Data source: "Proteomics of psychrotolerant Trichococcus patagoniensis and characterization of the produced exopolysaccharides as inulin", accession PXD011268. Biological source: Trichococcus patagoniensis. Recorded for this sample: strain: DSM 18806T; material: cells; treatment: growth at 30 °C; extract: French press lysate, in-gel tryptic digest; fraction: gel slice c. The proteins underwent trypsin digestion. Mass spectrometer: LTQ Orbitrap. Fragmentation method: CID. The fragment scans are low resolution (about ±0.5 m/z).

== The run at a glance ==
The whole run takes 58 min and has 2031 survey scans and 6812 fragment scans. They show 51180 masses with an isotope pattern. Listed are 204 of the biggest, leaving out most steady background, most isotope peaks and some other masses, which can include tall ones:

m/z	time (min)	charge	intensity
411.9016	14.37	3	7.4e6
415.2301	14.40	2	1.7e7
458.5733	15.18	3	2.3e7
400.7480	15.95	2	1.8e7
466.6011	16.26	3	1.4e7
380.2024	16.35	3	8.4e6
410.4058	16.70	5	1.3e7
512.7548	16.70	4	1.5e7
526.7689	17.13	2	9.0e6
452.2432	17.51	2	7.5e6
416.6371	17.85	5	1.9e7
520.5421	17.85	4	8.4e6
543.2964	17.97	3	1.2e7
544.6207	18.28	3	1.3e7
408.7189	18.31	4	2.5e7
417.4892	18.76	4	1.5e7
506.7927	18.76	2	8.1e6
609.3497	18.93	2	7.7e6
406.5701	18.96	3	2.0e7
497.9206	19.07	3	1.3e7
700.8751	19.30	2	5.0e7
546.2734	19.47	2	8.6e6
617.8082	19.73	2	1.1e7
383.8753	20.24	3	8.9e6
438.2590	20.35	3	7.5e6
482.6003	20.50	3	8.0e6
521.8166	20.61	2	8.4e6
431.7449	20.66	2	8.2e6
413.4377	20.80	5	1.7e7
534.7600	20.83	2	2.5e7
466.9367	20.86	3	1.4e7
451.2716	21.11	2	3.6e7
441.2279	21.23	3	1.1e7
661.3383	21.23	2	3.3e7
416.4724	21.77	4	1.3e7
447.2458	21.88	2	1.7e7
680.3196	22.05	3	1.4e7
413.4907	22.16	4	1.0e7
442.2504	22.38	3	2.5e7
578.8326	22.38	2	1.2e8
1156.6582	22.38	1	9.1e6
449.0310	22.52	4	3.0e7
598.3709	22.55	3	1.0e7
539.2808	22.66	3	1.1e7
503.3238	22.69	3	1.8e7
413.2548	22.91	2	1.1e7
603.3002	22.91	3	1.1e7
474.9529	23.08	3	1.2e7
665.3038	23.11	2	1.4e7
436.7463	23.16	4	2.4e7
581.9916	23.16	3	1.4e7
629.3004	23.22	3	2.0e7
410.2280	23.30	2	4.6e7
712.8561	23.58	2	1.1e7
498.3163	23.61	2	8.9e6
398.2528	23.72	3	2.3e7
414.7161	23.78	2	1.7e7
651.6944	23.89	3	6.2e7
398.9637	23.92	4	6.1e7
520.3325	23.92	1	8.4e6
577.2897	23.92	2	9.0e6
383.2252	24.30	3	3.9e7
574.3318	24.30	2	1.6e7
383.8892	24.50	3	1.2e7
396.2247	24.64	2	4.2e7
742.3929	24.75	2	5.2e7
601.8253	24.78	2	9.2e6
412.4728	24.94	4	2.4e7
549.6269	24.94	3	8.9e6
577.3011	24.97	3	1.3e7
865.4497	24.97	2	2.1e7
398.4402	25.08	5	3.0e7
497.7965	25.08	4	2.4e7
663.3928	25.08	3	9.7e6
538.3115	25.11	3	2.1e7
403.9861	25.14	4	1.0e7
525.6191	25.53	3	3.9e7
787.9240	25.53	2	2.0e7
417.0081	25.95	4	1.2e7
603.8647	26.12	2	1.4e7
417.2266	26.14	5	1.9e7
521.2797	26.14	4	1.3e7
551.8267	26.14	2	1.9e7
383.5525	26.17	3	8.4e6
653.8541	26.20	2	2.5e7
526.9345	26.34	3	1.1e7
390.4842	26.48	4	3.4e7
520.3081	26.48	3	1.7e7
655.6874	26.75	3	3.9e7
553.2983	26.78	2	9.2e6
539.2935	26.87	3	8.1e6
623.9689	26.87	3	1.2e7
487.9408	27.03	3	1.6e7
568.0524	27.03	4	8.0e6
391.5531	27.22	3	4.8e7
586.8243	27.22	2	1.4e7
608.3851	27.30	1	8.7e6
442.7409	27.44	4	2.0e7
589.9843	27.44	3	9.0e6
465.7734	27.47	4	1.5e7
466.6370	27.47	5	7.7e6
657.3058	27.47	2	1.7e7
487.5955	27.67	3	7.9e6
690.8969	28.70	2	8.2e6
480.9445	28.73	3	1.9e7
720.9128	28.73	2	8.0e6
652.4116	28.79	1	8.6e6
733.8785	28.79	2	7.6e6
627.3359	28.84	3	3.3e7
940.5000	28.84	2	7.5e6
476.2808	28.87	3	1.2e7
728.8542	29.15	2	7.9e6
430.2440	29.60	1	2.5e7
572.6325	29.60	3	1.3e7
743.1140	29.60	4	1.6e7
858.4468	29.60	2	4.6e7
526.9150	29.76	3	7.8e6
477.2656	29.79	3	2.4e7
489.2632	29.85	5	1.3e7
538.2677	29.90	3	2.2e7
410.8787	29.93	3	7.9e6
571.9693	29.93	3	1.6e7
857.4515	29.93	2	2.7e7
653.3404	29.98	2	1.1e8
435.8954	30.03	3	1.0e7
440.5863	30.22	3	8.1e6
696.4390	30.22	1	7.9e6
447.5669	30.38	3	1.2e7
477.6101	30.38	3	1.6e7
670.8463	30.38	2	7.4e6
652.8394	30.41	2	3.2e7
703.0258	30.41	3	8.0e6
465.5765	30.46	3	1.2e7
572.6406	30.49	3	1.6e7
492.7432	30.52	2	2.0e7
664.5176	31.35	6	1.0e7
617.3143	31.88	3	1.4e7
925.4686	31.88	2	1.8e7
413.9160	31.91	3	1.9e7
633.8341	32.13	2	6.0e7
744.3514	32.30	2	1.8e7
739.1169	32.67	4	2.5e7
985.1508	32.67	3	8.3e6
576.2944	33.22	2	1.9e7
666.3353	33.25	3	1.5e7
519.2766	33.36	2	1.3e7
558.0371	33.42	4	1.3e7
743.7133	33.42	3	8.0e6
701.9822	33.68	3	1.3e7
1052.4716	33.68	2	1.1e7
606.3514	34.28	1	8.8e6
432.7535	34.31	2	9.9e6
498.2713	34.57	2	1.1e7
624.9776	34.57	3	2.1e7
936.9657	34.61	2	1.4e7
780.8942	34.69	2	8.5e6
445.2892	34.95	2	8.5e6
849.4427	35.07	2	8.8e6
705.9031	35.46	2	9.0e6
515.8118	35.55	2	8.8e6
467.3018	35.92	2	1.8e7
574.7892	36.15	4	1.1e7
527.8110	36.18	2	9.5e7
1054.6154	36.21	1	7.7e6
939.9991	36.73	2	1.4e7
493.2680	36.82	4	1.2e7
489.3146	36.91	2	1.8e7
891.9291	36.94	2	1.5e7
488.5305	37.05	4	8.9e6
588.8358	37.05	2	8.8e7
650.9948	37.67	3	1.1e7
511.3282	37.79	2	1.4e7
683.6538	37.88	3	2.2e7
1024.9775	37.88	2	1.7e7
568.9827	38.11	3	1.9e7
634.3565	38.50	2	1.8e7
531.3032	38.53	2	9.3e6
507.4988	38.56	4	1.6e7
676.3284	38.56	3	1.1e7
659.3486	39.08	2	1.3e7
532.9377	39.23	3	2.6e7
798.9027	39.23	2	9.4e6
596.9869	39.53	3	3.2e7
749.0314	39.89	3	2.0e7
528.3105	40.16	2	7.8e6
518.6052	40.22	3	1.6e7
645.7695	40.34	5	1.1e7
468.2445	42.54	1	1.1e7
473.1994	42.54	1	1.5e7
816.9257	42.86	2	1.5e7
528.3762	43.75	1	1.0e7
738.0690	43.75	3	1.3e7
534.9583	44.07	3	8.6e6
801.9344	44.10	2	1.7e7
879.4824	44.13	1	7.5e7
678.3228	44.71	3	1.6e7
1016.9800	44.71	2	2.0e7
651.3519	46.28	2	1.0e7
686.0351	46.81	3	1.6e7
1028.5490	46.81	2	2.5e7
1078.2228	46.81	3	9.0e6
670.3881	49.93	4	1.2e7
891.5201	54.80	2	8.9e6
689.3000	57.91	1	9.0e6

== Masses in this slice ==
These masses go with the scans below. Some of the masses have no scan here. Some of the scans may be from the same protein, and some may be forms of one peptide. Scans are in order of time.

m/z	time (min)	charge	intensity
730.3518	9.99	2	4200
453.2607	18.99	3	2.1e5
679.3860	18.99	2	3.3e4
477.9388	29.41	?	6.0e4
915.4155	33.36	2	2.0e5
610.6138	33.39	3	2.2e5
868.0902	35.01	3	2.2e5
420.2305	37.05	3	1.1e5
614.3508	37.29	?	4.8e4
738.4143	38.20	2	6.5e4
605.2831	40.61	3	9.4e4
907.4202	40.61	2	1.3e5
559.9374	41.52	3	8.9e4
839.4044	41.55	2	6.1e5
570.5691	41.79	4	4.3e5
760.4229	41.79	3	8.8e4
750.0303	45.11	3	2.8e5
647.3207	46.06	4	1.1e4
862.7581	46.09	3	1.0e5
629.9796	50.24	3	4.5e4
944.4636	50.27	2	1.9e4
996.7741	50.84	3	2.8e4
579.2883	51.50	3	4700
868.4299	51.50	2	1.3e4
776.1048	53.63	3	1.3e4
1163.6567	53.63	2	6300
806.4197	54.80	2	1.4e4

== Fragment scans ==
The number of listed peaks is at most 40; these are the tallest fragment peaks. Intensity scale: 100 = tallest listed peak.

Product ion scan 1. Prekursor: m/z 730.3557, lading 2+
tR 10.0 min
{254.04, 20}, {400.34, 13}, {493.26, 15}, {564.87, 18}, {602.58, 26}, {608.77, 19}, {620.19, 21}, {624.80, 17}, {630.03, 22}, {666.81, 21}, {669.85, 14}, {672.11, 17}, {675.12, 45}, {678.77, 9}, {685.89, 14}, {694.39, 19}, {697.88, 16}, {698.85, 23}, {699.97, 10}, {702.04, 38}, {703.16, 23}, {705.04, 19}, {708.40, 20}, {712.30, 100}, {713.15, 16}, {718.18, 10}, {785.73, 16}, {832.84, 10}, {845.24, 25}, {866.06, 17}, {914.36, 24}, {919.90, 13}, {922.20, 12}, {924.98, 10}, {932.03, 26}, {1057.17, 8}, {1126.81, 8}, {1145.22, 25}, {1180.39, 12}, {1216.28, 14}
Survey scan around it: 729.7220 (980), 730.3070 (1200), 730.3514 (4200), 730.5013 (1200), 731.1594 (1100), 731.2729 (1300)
ID: LAGSAQSTNEADAPK (highly likely, 90%)
Protein: Threonylcarbamoyl-AMP synthase (C8U37_105142, A0A2T5IN47)
Annotated peaks:
  630.03 y6
  845.24 y8
  932.03 y9
  1145.22 b12
  1216.28 b13

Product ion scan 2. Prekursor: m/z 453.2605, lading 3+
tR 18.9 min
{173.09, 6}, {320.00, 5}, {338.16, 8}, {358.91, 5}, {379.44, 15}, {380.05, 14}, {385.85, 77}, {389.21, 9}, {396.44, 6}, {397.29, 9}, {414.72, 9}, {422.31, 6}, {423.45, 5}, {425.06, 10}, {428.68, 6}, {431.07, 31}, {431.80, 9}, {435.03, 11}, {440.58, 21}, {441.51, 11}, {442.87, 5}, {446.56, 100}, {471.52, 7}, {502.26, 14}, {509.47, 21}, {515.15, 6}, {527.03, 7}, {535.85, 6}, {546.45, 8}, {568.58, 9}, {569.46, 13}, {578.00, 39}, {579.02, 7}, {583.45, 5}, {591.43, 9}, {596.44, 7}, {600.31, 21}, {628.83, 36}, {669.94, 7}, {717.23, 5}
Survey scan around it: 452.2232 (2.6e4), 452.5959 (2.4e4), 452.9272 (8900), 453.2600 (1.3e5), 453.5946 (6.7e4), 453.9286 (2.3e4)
ID: TGEQVKNVIIEK (almost certain, 99%)
Protein: Signal recognition particle receptor FtsY (ftsY, A0A2T5IAD9)
Annotated peaks:
  389.21 y3
  502.26 y4
  422.31 y7 2+
  535.85 y9 2+
  600.31 y10 2+
  628.83 y11 2+
  515.15 b5
  379.44 b7 2+
  428.68 b8 2+
  583.45 y5-H2O
  591.43 y10-H2O 2+

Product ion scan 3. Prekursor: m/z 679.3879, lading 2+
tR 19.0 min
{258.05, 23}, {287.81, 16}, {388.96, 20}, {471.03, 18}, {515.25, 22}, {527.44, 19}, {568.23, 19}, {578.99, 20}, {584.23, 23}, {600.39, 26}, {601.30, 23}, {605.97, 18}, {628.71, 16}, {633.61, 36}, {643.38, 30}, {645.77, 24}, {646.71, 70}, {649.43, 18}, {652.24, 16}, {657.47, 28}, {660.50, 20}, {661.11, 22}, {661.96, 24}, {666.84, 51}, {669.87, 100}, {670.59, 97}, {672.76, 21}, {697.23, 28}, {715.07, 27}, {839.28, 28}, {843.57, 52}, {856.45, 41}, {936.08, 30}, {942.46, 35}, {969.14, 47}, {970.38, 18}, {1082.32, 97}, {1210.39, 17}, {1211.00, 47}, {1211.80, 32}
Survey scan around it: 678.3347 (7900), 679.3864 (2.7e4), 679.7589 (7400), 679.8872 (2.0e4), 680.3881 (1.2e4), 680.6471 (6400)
Same neutral mass as scan 2, at another charge and at about the same time. Shared peaks include that scan's b5, y3, y10 2+ and y11 2+.
ID: TGEQVKNVIIEK (almost certain, 99%)
Protein: Signal recognition particle receptor FtsY (ftsY, A0A2T5IAD9)
Annotated peaks:
  388.96 y3
  843.57 y7
  942.46 y8
  600.39 y10 2+
  628.71 y11 2+
  515.25 b5
  643.38 b6
  856.45 b8
  258.05 y2-H2O
  584.23 y5-NH3
  839.28 b8-NH3
  670.59 precursor-H2O 2+

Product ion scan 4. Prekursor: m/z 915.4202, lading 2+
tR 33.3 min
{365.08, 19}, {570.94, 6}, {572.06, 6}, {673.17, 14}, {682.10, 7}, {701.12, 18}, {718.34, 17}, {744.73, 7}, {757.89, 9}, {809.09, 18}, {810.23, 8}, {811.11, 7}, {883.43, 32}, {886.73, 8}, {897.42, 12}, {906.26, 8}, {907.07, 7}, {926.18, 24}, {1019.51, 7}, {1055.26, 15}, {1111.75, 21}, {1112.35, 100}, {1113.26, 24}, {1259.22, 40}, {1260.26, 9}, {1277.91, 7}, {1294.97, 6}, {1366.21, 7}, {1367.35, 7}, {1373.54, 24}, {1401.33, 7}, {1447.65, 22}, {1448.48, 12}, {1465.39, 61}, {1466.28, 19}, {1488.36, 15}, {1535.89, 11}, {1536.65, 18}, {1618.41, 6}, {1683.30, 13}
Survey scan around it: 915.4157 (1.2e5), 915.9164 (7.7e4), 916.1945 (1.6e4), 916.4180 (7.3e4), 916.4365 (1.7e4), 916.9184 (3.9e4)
ID: VLEDNFGEDEM[Oxidation]AVAFK (almost certain, 99%)
Protein: Amino acid ABC transporter substrate-binding protein (PAAT family) (C8U37_101158, A0A2T5IR90)
Annotated peaks:
  365.08 y3
  682.10 y6
  926.18 y8
  1055.26 y9
  1112.35 y10
  1259.22 y11
  1373.54 y12
  1488.36 y13
  744.73 y13 2+
  809.09 y14 2+
  570.94 b5
  718.34 b6
  1366.21 b12
  1465.39 b13
  1536.65 b14
  1683.30 b15
  701.12 b6-NH3
  906.26 precursor-H2O 2+
  1113.26 y10 13C
  1260.26 y11 13C
  1367.35 b12 13C
  1466.28 b13 13C

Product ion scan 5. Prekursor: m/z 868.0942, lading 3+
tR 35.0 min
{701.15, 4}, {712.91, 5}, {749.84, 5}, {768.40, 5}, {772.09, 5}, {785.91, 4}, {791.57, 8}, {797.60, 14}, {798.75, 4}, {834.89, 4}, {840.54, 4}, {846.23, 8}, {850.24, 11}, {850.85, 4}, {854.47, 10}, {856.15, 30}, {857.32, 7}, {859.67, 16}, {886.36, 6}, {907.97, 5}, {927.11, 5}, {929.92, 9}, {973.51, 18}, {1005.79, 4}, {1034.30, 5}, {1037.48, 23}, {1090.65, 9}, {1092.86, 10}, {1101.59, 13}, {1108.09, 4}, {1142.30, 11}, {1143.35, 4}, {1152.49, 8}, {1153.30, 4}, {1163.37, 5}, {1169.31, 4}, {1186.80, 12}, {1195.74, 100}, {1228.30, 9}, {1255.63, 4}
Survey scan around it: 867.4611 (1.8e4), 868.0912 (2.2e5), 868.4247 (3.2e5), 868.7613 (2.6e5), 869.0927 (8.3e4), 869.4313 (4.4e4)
ID: LVSTQQSSSSVDKIM[Oxidation]EDASGIFEK (almost certain, 99%)
Protein: Amino acid ABC transporter substrate-binding protein (PAAT family) (C8U37_101158, A0A2T5IR90)
Annotated peaks:
  1142.30 y10
  1255.63 y11
  749.84 y13 2+
  886.36 y16 2+
  929.92 y17 2+
  973.51 y18 2+
  1037.48 y19 2+
  1101.59 y20 2+
  1152.49 y21 2+
  1195.74 y22 2+
  797.60 y22 3+
  1090.65 b21 2+
  1143.35 y10 13C

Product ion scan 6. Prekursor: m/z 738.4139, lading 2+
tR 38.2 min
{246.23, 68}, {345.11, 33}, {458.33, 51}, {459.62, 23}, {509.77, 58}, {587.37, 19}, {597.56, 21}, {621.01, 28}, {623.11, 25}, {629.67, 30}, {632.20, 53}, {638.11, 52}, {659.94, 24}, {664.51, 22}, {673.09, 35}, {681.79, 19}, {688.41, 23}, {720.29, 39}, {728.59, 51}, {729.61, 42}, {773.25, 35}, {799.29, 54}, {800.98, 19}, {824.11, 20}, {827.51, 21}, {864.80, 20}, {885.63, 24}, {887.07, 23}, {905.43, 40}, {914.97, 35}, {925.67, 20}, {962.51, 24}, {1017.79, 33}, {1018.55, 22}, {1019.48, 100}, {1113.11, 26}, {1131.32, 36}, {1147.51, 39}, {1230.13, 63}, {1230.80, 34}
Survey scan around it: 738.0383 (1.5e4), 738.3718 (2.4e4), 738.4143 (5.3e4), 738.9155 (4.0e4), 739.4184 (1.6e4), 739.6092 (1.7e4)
ID: LSQQGYDLILVAR (almost certain, 99%)
Protein: Ketoacyl reductase (C8U37_11440, A0A2T5IHJ4)
Annotated peaks:
  246.23 y2
  345.11 y3
  458.33 y4
  799.29 y7
  962.51 y8
  1019.48 y9
  1147.51 y10
  638.11 y11 2+
  681.79 y12 2+
  905.43 b8
  1131.32 b10
  1230.80 b11

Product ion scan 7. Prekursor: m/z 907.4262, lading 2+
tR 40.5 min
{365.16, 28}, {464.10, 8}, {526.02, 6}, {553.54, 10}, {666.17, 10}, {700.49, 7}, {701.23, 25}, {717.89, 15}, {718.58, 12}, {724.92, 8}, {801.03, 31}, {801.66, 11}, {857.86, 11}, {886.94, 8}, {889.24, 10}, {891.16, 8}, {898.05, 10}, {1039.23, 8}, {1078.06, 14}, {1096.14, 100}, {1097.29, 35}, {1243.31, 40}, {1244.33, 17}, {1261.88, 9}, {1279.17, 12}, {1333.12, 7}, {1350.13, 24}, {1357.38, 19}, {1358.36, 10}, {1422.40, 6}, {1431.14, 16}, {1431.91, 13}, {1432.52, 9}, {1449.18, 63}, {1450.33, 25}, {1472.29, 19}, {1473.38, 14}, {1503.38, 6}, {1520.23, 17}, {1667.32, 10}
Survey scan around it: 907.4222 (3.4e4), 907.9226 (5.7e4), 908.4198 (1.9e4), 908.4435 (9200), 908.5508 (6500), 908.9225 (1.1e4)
Relative to scan 4, the neutral mass is about 15.99 Da lighter. Recurring here: that scan's b6 and y3. Moved by the same mass: that scan's b12 to 1350.13, b13 to 1449.18, b14 to 1520.23, b15 to 1667.32, y6 to 666.17.
ID: VLEDNFGEDEMAVAFK (almost certain, 99%)
Protein: Amino acid ABC transporter substrate-binding protein (PAAT family) (C8U37_101158, A0A2T5IR90)
Annotated peaks:
  365.16 y3
  464.10 y4
  666.17 y6
  1039.23 y9
  1096.14 y10
  1243.31 y11
  1357.38 y12
  1472.29 y13
  801.03 y14 2+
  857.86 y15 2+
  717.89 b6
  1279.17 b11
  1350.13 b12
  1449.18 b13
  1520.23 b14
  1667.32 b15
  1078.06 y10-H2O
  886.94 b8-NH3
  1333.12 b12-NH3
  1431.14 b13-H2O
  1503.38 b14-NH3
  898.05 precursor-H2O 2+
  1097.29 y10 13C
  1244.33 y11 13C
  1358.36 y12 13C
  1450.33 b13 13C
  1473.38 y13 13C

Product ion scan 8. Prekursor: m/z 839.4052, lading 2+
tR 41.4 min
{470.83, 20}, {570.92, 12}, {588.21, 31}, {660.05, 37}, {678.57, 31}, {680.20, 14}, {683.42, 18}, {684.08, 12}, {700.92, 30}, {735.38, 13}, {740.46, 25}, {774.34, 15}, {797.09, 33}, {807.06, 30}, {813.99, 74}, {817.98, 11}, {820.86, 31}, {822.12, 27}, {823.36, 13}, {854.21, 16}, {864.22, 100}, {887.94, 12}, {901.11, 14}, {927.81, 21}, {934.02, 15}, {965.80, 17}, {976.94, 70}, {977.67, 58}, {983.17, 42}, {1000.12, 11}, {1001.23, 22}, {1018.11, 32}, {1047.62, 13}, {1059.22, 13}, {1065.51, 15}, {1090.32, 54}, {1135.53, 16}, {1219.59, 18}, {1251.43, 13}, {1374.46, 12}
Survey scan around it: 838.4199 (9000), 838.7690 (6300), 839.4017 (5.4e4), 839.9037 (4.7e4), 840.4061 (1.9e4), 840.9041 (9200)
ID: DDNNEIIGFDVDLAK (highly likely, 90%)
Protein: Amino acid ABC transporter substrate-binding protein (PAAT family) (C8U37_101158, A0A2T5IR90)
Annotated peaks:
  660.05 y6
  807.06 y7
  864.22 y8
  1090.32 y10
  1219.59 y11
  588.21 b5
  700.92 b6
  813.99 b7
  1018.11 b9
  570.92 b5-NH3
  684.08 b6-NH3
  797.09 b7-NH3
  854.21 b8-NH3
  1000.12 b9-H2O
  1001.23 b9-NH3

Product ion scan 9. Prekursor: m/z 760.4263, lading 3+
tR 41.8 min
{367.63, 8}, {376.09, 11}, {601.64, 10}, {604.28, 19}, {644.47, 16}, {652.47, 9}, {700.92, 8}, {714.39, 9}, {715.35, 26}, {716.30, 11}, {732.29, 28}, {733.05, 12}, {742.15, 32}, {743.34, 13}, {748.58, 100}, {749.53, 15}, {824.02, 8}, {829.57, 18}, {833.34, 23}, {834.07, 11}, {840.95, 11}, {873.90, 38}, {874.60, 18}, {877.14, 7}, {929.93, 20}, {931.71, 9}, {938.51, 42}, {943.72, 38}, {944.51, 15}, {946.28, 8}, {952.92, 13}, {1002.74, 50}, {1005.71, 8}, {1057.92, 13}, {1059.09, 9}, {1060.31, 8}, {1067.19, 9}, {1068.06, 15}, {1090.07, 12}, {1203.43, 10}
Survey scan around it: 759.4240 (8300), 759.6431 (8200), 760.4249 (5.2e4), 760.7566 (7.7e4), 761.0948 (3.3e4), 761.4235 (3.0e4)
ID: QFKETTDVTGLILTKLDGTAK (almost certain, 99%)
Protein: Signal recognition particle receptor FtsY (ftsY, A0A2T5IAD9)
Annotated peaks:
  376.09 y4
  604.28 y6
  732.29 y7
  833.34 y8
  946.28 y9
  873.90 y17 2+
  938.51 y18 2+
  1002.74 y19 2+
  952.92 b17 2+
  714.39 y7-H2O
  829.57 b15-H2O 2+
  943.72 b17-H2O 2+
  1057.92 b20-H2O 2+
  1067.19 b20 2+ or y20-H2O 2+

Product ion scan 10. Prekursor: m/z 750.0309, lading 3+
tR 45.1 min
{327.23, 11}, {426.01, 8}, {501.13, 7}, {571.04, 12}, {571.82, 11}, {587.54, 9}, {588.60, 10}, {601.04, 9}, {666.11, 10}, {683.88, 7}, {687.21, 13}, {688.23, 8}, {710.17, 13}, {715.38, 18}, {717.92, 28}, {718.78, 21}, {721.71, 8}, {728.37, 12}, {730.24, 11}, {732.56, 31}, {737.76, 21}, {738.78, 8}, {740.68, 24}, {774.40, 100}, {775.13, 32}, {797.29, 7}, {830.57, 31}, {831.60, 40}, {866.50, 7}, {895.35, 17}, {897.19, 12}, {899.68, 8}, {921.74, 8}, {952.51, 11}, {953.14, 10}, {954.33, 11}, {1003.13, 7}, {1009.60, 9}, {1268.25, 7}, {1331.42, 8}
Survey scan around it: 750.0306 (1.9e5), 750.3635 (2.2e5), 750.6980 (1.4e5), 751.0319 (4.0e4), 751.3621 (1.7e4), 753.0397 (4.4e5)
ID: DDNNEIIGFDVDLAKEVGER (highly likely, 90%)
Protein: Amino acid ABC transporter substrate-binding protein (PAAT family) (C8U37_101158, A0A2T5IR90)
Annotated peaks:
  717.92 y13 2+
  774.40 y14 2+
  952.51 y17 2+
  1009.60 y18 2+
  830.57 b15 2+
  327.23 b3-H2O
  797.29 b7-NH3
  895.35 y16 2+ or b16 2+

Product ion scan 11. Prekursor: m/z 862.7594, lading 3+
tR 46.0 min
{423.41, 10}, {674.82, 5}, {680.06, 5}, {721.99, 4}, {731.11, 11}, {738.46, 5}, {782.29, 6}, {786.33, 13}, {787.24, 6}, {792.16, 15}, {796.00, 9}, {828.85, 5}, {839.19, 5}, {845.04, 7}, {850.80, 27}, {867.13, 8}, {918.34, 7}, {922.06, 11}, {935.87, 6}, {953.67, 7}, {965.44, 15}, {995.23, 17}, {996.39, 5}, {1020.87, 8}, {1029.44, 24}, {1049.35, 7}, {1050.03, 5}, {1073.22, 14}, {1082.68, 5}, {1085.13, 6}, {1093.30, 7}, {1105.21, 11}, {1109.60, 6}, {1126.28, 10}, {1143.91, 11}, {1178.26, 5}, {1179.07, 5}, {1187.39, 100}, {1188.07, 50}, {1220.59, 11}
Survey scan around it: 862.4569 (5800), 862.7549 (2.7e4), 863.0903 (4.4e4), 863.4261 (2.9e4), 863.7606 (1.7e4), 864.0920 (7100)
Relative to scan 5, this peptide measures about 16.00 Da lighter. Moved by the same mass, divided by the ion's charge: scan 5's b21 2+ to 1082.68, y10 to 1126.28, y17 2+ to 922.06, y18 2+ to 965.44, y19 2+ to 1029.44.
ID: LVSTQQSSSSVDKIMEDASGIFEK (almost certain, 99%)
Protein: Amino acid ABC transporter substrate-binding protein (PAAT family) (C8U37_101158, A0A2T5IR90)
Annotated peaks:
  680.06 y6
  995.23 y9
  1126.28 y10
  922.06 y17 2+
  965.44 y18 2+
  1029.44 y19 2+
  1093.30 y20 2+
  1143.91 y21 2+
  1187.39 y22 2+
  792.16 y22 3+
  731.11 b14 2+
  1082.68 b21 2+
  1220.59 b23 2+
  782.29 y14-H2O 2+
  996.39 y9 13C

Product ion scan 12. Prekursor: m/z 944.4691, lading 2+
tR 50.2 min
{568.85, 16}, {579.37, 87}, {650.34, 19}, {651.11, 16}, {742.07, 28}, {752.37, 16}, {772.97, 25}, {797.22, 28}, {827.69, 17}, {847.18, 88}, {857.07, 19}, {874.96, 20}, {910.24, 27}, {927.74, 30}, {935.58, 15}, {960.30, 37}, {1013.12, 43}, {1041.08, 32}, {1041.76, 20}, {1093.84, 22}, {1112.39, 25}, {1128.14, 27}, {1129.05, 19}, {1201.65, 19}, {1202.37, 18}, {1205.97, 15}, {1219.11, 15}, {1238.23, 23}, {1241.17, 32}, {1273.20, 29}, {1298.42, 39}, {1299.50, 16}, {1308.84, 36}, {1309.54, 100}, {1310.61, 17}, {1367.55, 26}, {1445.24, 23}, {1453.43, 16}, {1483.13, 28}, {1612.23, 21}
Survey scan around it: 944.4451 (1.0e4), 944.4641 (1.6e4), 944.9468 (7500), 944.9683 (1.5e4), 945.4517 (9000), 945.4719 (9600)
ID: AYVTSFTSAIAEELEEK (almost certain, 99%)
Protein: Ketoacyl reductase (C8U37_11440, A0A2T5IHJ4)
Annotated peaks:
  847.18 y7
  960.30 y8
  1453.43 y13
  827.69 y15 2+
  857.07 b8
  1041.08 b10
  1112.39 b11
  1241.17 b12
  1202.37 y11-NH3
  752.37 b7-H2O
  910.24 b9-H2O
  742.07 a7
  935.58 precursor-H2O 2+

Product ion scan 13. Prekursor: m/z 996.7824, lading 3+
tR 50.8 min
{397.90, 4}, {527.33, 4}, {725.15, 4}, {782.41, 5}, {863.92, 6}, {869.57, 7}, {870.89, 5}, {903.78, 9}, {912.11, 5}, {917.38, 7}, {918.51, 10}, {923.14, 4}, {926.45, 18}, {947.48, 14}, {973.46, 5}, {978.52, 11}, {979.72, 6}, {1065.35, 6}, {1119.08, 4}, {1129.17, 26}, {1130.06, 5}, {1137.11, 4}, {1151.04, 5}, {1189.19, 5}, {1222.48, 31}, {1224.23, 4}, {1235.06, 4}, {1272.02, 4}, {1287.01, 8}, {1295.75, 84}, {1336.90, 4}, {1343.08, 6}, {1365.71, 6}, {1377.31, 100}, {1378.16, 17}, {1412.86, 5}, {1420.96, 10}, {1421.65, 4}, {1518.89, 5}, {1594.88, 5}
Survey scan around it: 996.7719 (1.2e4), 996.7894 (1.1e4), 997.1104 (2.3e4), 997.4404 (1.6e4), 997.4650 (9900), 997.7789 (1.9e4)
ID: VDAALAEM[Oxidation]KEDGTFDEIYDKWFYSE (highly likely, 90%)
Protein: Amino acid ABC transporter substrate-binding protein (PAAT family) (C8U37_101158, A0A2T5IR90)
Annotated peaks:
  926.45 b17 2+
  1065.35 b19 2+
  1129.17 b20 2+
  1222.48 b21 2+
  1295.75 b22 2+
  1377.31 b23 2+
  1420.96 b24 2+
  527.33 y4-H2O
  1151.04 y18-H2O 2+
  1343.08 y22-H2O 2+

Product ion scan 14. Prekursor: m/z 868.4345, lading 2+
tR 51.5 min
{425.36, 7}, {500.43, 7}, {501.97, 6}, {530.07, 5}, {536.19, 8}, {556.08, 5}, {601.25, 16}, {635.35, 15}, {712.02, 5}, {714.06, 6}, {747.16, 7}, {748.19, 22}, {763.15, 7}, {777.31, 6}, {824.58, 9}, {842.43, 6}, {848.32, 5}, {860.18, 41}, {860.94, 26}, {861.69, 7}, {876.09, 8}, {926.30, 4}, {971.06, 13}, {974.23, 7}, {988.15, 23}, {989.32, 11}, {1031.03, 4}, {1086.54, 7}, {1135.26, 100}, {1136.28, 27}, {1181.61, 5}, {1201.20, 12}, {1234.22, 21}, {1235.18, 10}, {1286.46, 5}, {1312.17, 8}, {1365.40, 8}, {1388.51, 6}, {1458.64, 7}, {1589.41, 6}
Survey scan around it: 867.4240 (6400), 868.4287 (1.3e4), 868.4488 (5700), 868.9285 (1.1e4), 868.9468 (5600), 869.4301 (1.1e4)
ID: IGAEMVFQPIDWAMK (almost certain, 99%)
Protein: Amino acid ABC transporter substrate-binding protein (PAAT family) (C8U37_101158, A0A2T5IR90)
Annotated peaks:
  763.15 y6
  860.18 y7
  988.15 y8
  1135.26 y9
  1234.22 y10
  1365.40 y11
  501.97 b5
  601.25 b6
  748.19 b7
  876.09 b8
  1086.54 b10
  1201.20 b11
  1458.64 b13
  1589.41 b14
  848.32 a8
  989.32 y8 13C
  1136.28 y9 13C
  1235.18 y10 13C

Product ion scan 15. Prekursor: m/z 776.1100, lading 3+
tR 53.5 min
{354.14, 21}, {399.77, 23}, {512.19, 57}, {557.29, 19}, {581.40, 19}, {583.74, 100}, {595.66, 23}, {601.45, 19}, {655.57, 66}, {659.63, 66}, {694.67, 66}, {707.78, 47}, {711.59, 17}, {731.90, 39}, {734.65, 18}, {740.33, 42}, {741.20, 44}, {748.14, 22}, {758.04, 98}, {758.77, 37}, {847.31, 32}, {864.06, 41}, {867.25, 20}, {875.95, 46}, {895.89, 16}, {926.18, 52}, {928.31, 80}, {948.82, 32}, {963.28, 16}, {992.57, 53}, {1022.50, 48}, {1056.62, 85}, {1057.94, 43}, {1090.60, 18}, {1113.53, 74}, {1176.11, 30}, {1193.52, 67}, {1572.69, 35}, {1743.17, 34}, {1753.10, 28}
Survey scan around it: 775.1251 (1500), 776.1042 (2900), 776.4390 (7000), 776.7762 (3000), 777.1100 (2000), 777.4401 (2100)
ID: TLPYPGFATDLQQPLTPLLLK (highly likely, 90%)
Protein: UDP-N-acetylglucosamine 1-carboxyvinyltransferase (murA, A0A2T5IF24)
Annotated peaks:
  583.74 y5
  399.77 y7 2+
  1022.50 y9
  512.19 y9 2+
  740.33 y13 2+
  1056.62 y19 2+
  1113.53 y20 2+
  847.31 b8
  1090.60 b20 2+
  601.45 a6

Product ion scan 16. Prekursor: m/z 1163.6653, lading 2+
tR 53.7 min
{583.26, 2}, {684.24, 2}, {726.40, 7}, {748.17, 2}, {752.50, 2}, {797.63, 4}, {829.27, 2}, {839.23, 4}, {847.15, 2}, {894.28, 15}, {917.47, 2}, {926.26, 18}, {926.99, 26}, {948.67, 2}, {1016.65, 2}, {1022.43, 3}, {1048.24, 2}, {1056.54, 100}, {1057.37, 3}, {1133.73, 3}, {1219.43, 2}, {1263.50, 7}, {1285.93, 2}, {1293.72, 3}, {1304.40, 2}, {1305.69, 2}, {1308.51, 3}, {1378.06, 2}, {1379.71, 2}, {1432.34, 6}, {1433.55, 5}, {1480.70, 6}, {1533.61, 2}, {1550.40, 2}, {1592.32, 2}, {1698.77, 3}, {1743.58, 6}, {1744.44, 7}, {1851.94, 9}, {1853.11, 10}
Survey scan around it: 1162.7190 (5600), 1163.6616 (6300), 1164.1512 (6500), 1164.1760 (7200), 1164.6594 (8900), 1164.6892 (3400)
The same neutral mass as scan 15, in a different charge state and at about the same time. The peaks in common include that scan's b8, y5, y9 and y19 2+.
ID: TLPYPGFATDLQQPLTPLLLK (almost certain, 99%)
Protein: UDP-N-acetylglucosamine 1-carboxyvinyltransferase (murA, A0A2T5IF24)
Annotated peaks:
  583.26 y5
  684.24 y6
  894.28 y8
  1022.43 y9
  1263.50 y11
  1851.94 y17
  926.99 y17 2+
  1056.54 y19 2+
  847.15 b8
  1304.40 b12
  1432.34 b13
  1743.58 b16
  1533.61 y14-NH3
  829.27 b8-H2O
  748.17 a7
  1744.44 b16 13C
  1853.11 y17 13C

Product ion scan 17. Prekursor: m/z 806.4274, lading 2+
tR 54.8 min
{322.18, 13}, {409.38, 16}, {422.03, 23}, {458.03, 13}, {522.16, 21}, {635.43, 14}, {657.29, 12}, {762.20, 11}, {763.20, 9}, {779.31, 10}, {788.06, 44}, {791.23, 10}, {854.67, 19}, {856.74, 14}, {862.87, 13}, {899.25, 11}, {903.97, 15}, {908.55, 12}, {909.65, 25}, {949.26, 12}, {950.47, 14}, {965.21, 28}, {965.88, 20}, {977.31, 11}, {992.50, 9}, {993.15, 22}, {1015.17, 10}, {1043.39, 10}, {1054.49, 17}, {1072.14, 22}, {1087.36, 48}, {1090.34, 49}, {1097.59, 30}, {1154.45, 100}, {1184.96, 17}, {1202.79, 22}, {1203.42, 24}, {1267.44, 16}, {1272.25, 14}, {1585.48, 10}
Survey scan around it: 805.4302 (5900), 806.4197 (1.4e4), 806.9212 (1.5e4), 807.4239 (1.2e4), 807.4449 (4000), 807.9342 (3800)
ID: GLSSLGFEDALLSFR (almost certain, 99%)
Protein: Xaa-Pro aminopeptidase (C8U37_10998, A0A2T5IKI3)
Annotated peaks:
  322.18 y2
  522.16 y4
  635.43 y5
  950.47 y8
  1097.59 y9
  1154.45 y10
  1267.44 y11
  458.03 b5
  791.23 b8
  977.31 b10
  1090.34 b11
  1203.42 b12

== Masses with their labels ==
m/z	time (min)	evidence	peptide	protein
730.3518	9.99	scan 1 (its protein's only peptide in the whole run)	LAGSAQSTNEADAPK	Threonylcarbamoyl-AMP synthase (A0A2T5IN47) (rests on one peptide)
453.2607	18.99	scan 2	TGEQVKNVIIEK	ftsY
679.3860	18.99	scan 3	TGEQVKNVIIEK	ftsY
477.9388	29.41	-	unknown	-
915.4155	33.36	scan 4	VLEDNFGEDEM[Oxidation]AVAFK	Amino acid ABC transporter substrate-binding protein (PAAT family) (A0A2T5IR90)
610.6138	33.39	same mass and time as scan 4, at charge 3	VLEDNFGEDEM[Oxidation]AVAFK	Amino acid ABC transporter substrate-binding protein (PAAT family) (A0A2T5IR90)
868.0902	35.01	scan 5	LVSTQQSSSSVDKIM[Oxidation]EDASGIFEK	Amino acid ABC transporter substrate-binding protein (PAAT family) (A0A2T5IR90)
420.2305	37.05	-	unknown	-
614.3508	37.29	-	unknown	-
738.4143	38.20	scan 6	LSQQGYDLILVAR	Ketoacyl reductase (A0A2T5IHJ4)
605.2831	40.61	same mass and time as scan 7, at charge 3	VLEDNFGEDEMAVAFK	Amino acid ABC transporter substrate-binding protein (PAAT family) (A0A2T5IR90)
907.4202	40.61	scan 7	VLEDNFGEDEMAVAFK	Amino acid ABC transporter substrate-binding protein (PAAT family) (A0A2T5IR90)
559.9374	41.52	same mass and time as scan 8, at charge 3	DDNNEIIGFDVDLAK	Amino acid ABC transporter substrate-binding protein (PAAT family) (A0A2T5IR90)
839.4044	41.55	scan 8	DDNNEIIGFDVDLAK	Amino acid ABC transporter substrate-binding protein (PAAT family) (A0A2T5IR90)
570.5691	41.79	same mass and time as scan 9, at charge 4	QFKETTDVTGLILTKLDGTAK	ftsY
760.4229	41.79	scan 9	QFKETTDVTGLILTKLDGTAK	ftsY
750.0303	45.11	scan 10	DDNNEIIGFDVDLAKEVGER	Amino acid ABC transporter substrate-binding protein (PAAT family) (A0A2T5IR90)
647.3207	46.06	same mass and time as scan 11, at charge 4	LVSTQQSSSSVDKIMEDASGIFEK	Amino acid ABC transporter substrate-binding protein (PAAT family) (A0A2T5IR90)
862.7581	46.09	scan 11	LVSTQQSSSSVDKIMEDASGIFEK	Amino acid ABC transporter substrate-binding protein (PAAT family) (A0A2T5IR90)
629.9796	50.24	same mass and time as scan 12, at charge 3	AYVTSFTSAIAEELEEK	Ketoacyl reductase (A0A2T5IHJ4)
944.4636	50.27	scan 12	AYVTSFTSAIAEELEEK	Ketoacyl reductase (A0A2T5IHJ4)
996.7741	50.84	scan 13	VDAALAEM[Oxidation]KEDGTFDEIYDKWFYSE	Amino acid ABC transporter substrate-binding protein (PAAT family) (A0A2T5IR90)
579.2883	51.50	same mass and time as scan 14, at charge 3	IGAEMVFQPIDWAMK	Amino acid ABC transporter substrate-binding protein (PAAT family) (A0A2T5IR90)
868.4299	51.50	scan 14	IGAEMVFQPIDWAMK	Amino acid ABC transporter substrate-binding protein (PAAT family) (A0A2T5IR90)
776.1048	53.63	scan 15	TLPYPGFATDLQQPLTPLLLK	murA
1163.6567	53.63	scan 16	TLPYPGFATDLQQPLTPLLLK	murA
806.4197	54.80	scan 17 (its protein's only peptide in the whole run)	GLSSLGFEDALLSFR	Xaa-Pro aminopeptidase (A0A2T5IKI3) (rests on one peptide)

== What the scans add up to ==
- Scans 2, 3 and 9: 2 peptides of Signal recognition particle receptor FtsY (ftsY, A0A2T5IAD9). These scans cover residues 97-108 and 270-290 of its 337 residues.
- Scans 4, 5, 7, 8, 10, 11, 13 and 14: 6 peptides of Amino acid ABC transporter substrate-binding protein (PAAT family) (C8U37_101158, A0A2T5IR90). These scans cover residues 55-89, 146-169, 216-231 and 241-265 of its 265 residues.
- Scans 6 and 12: 2 peptides of Ketoacyl reductase (C8U37_11440, A0A2T5IHJ4). These scans cover residues 23-35 and 153-169 of its 254 residues.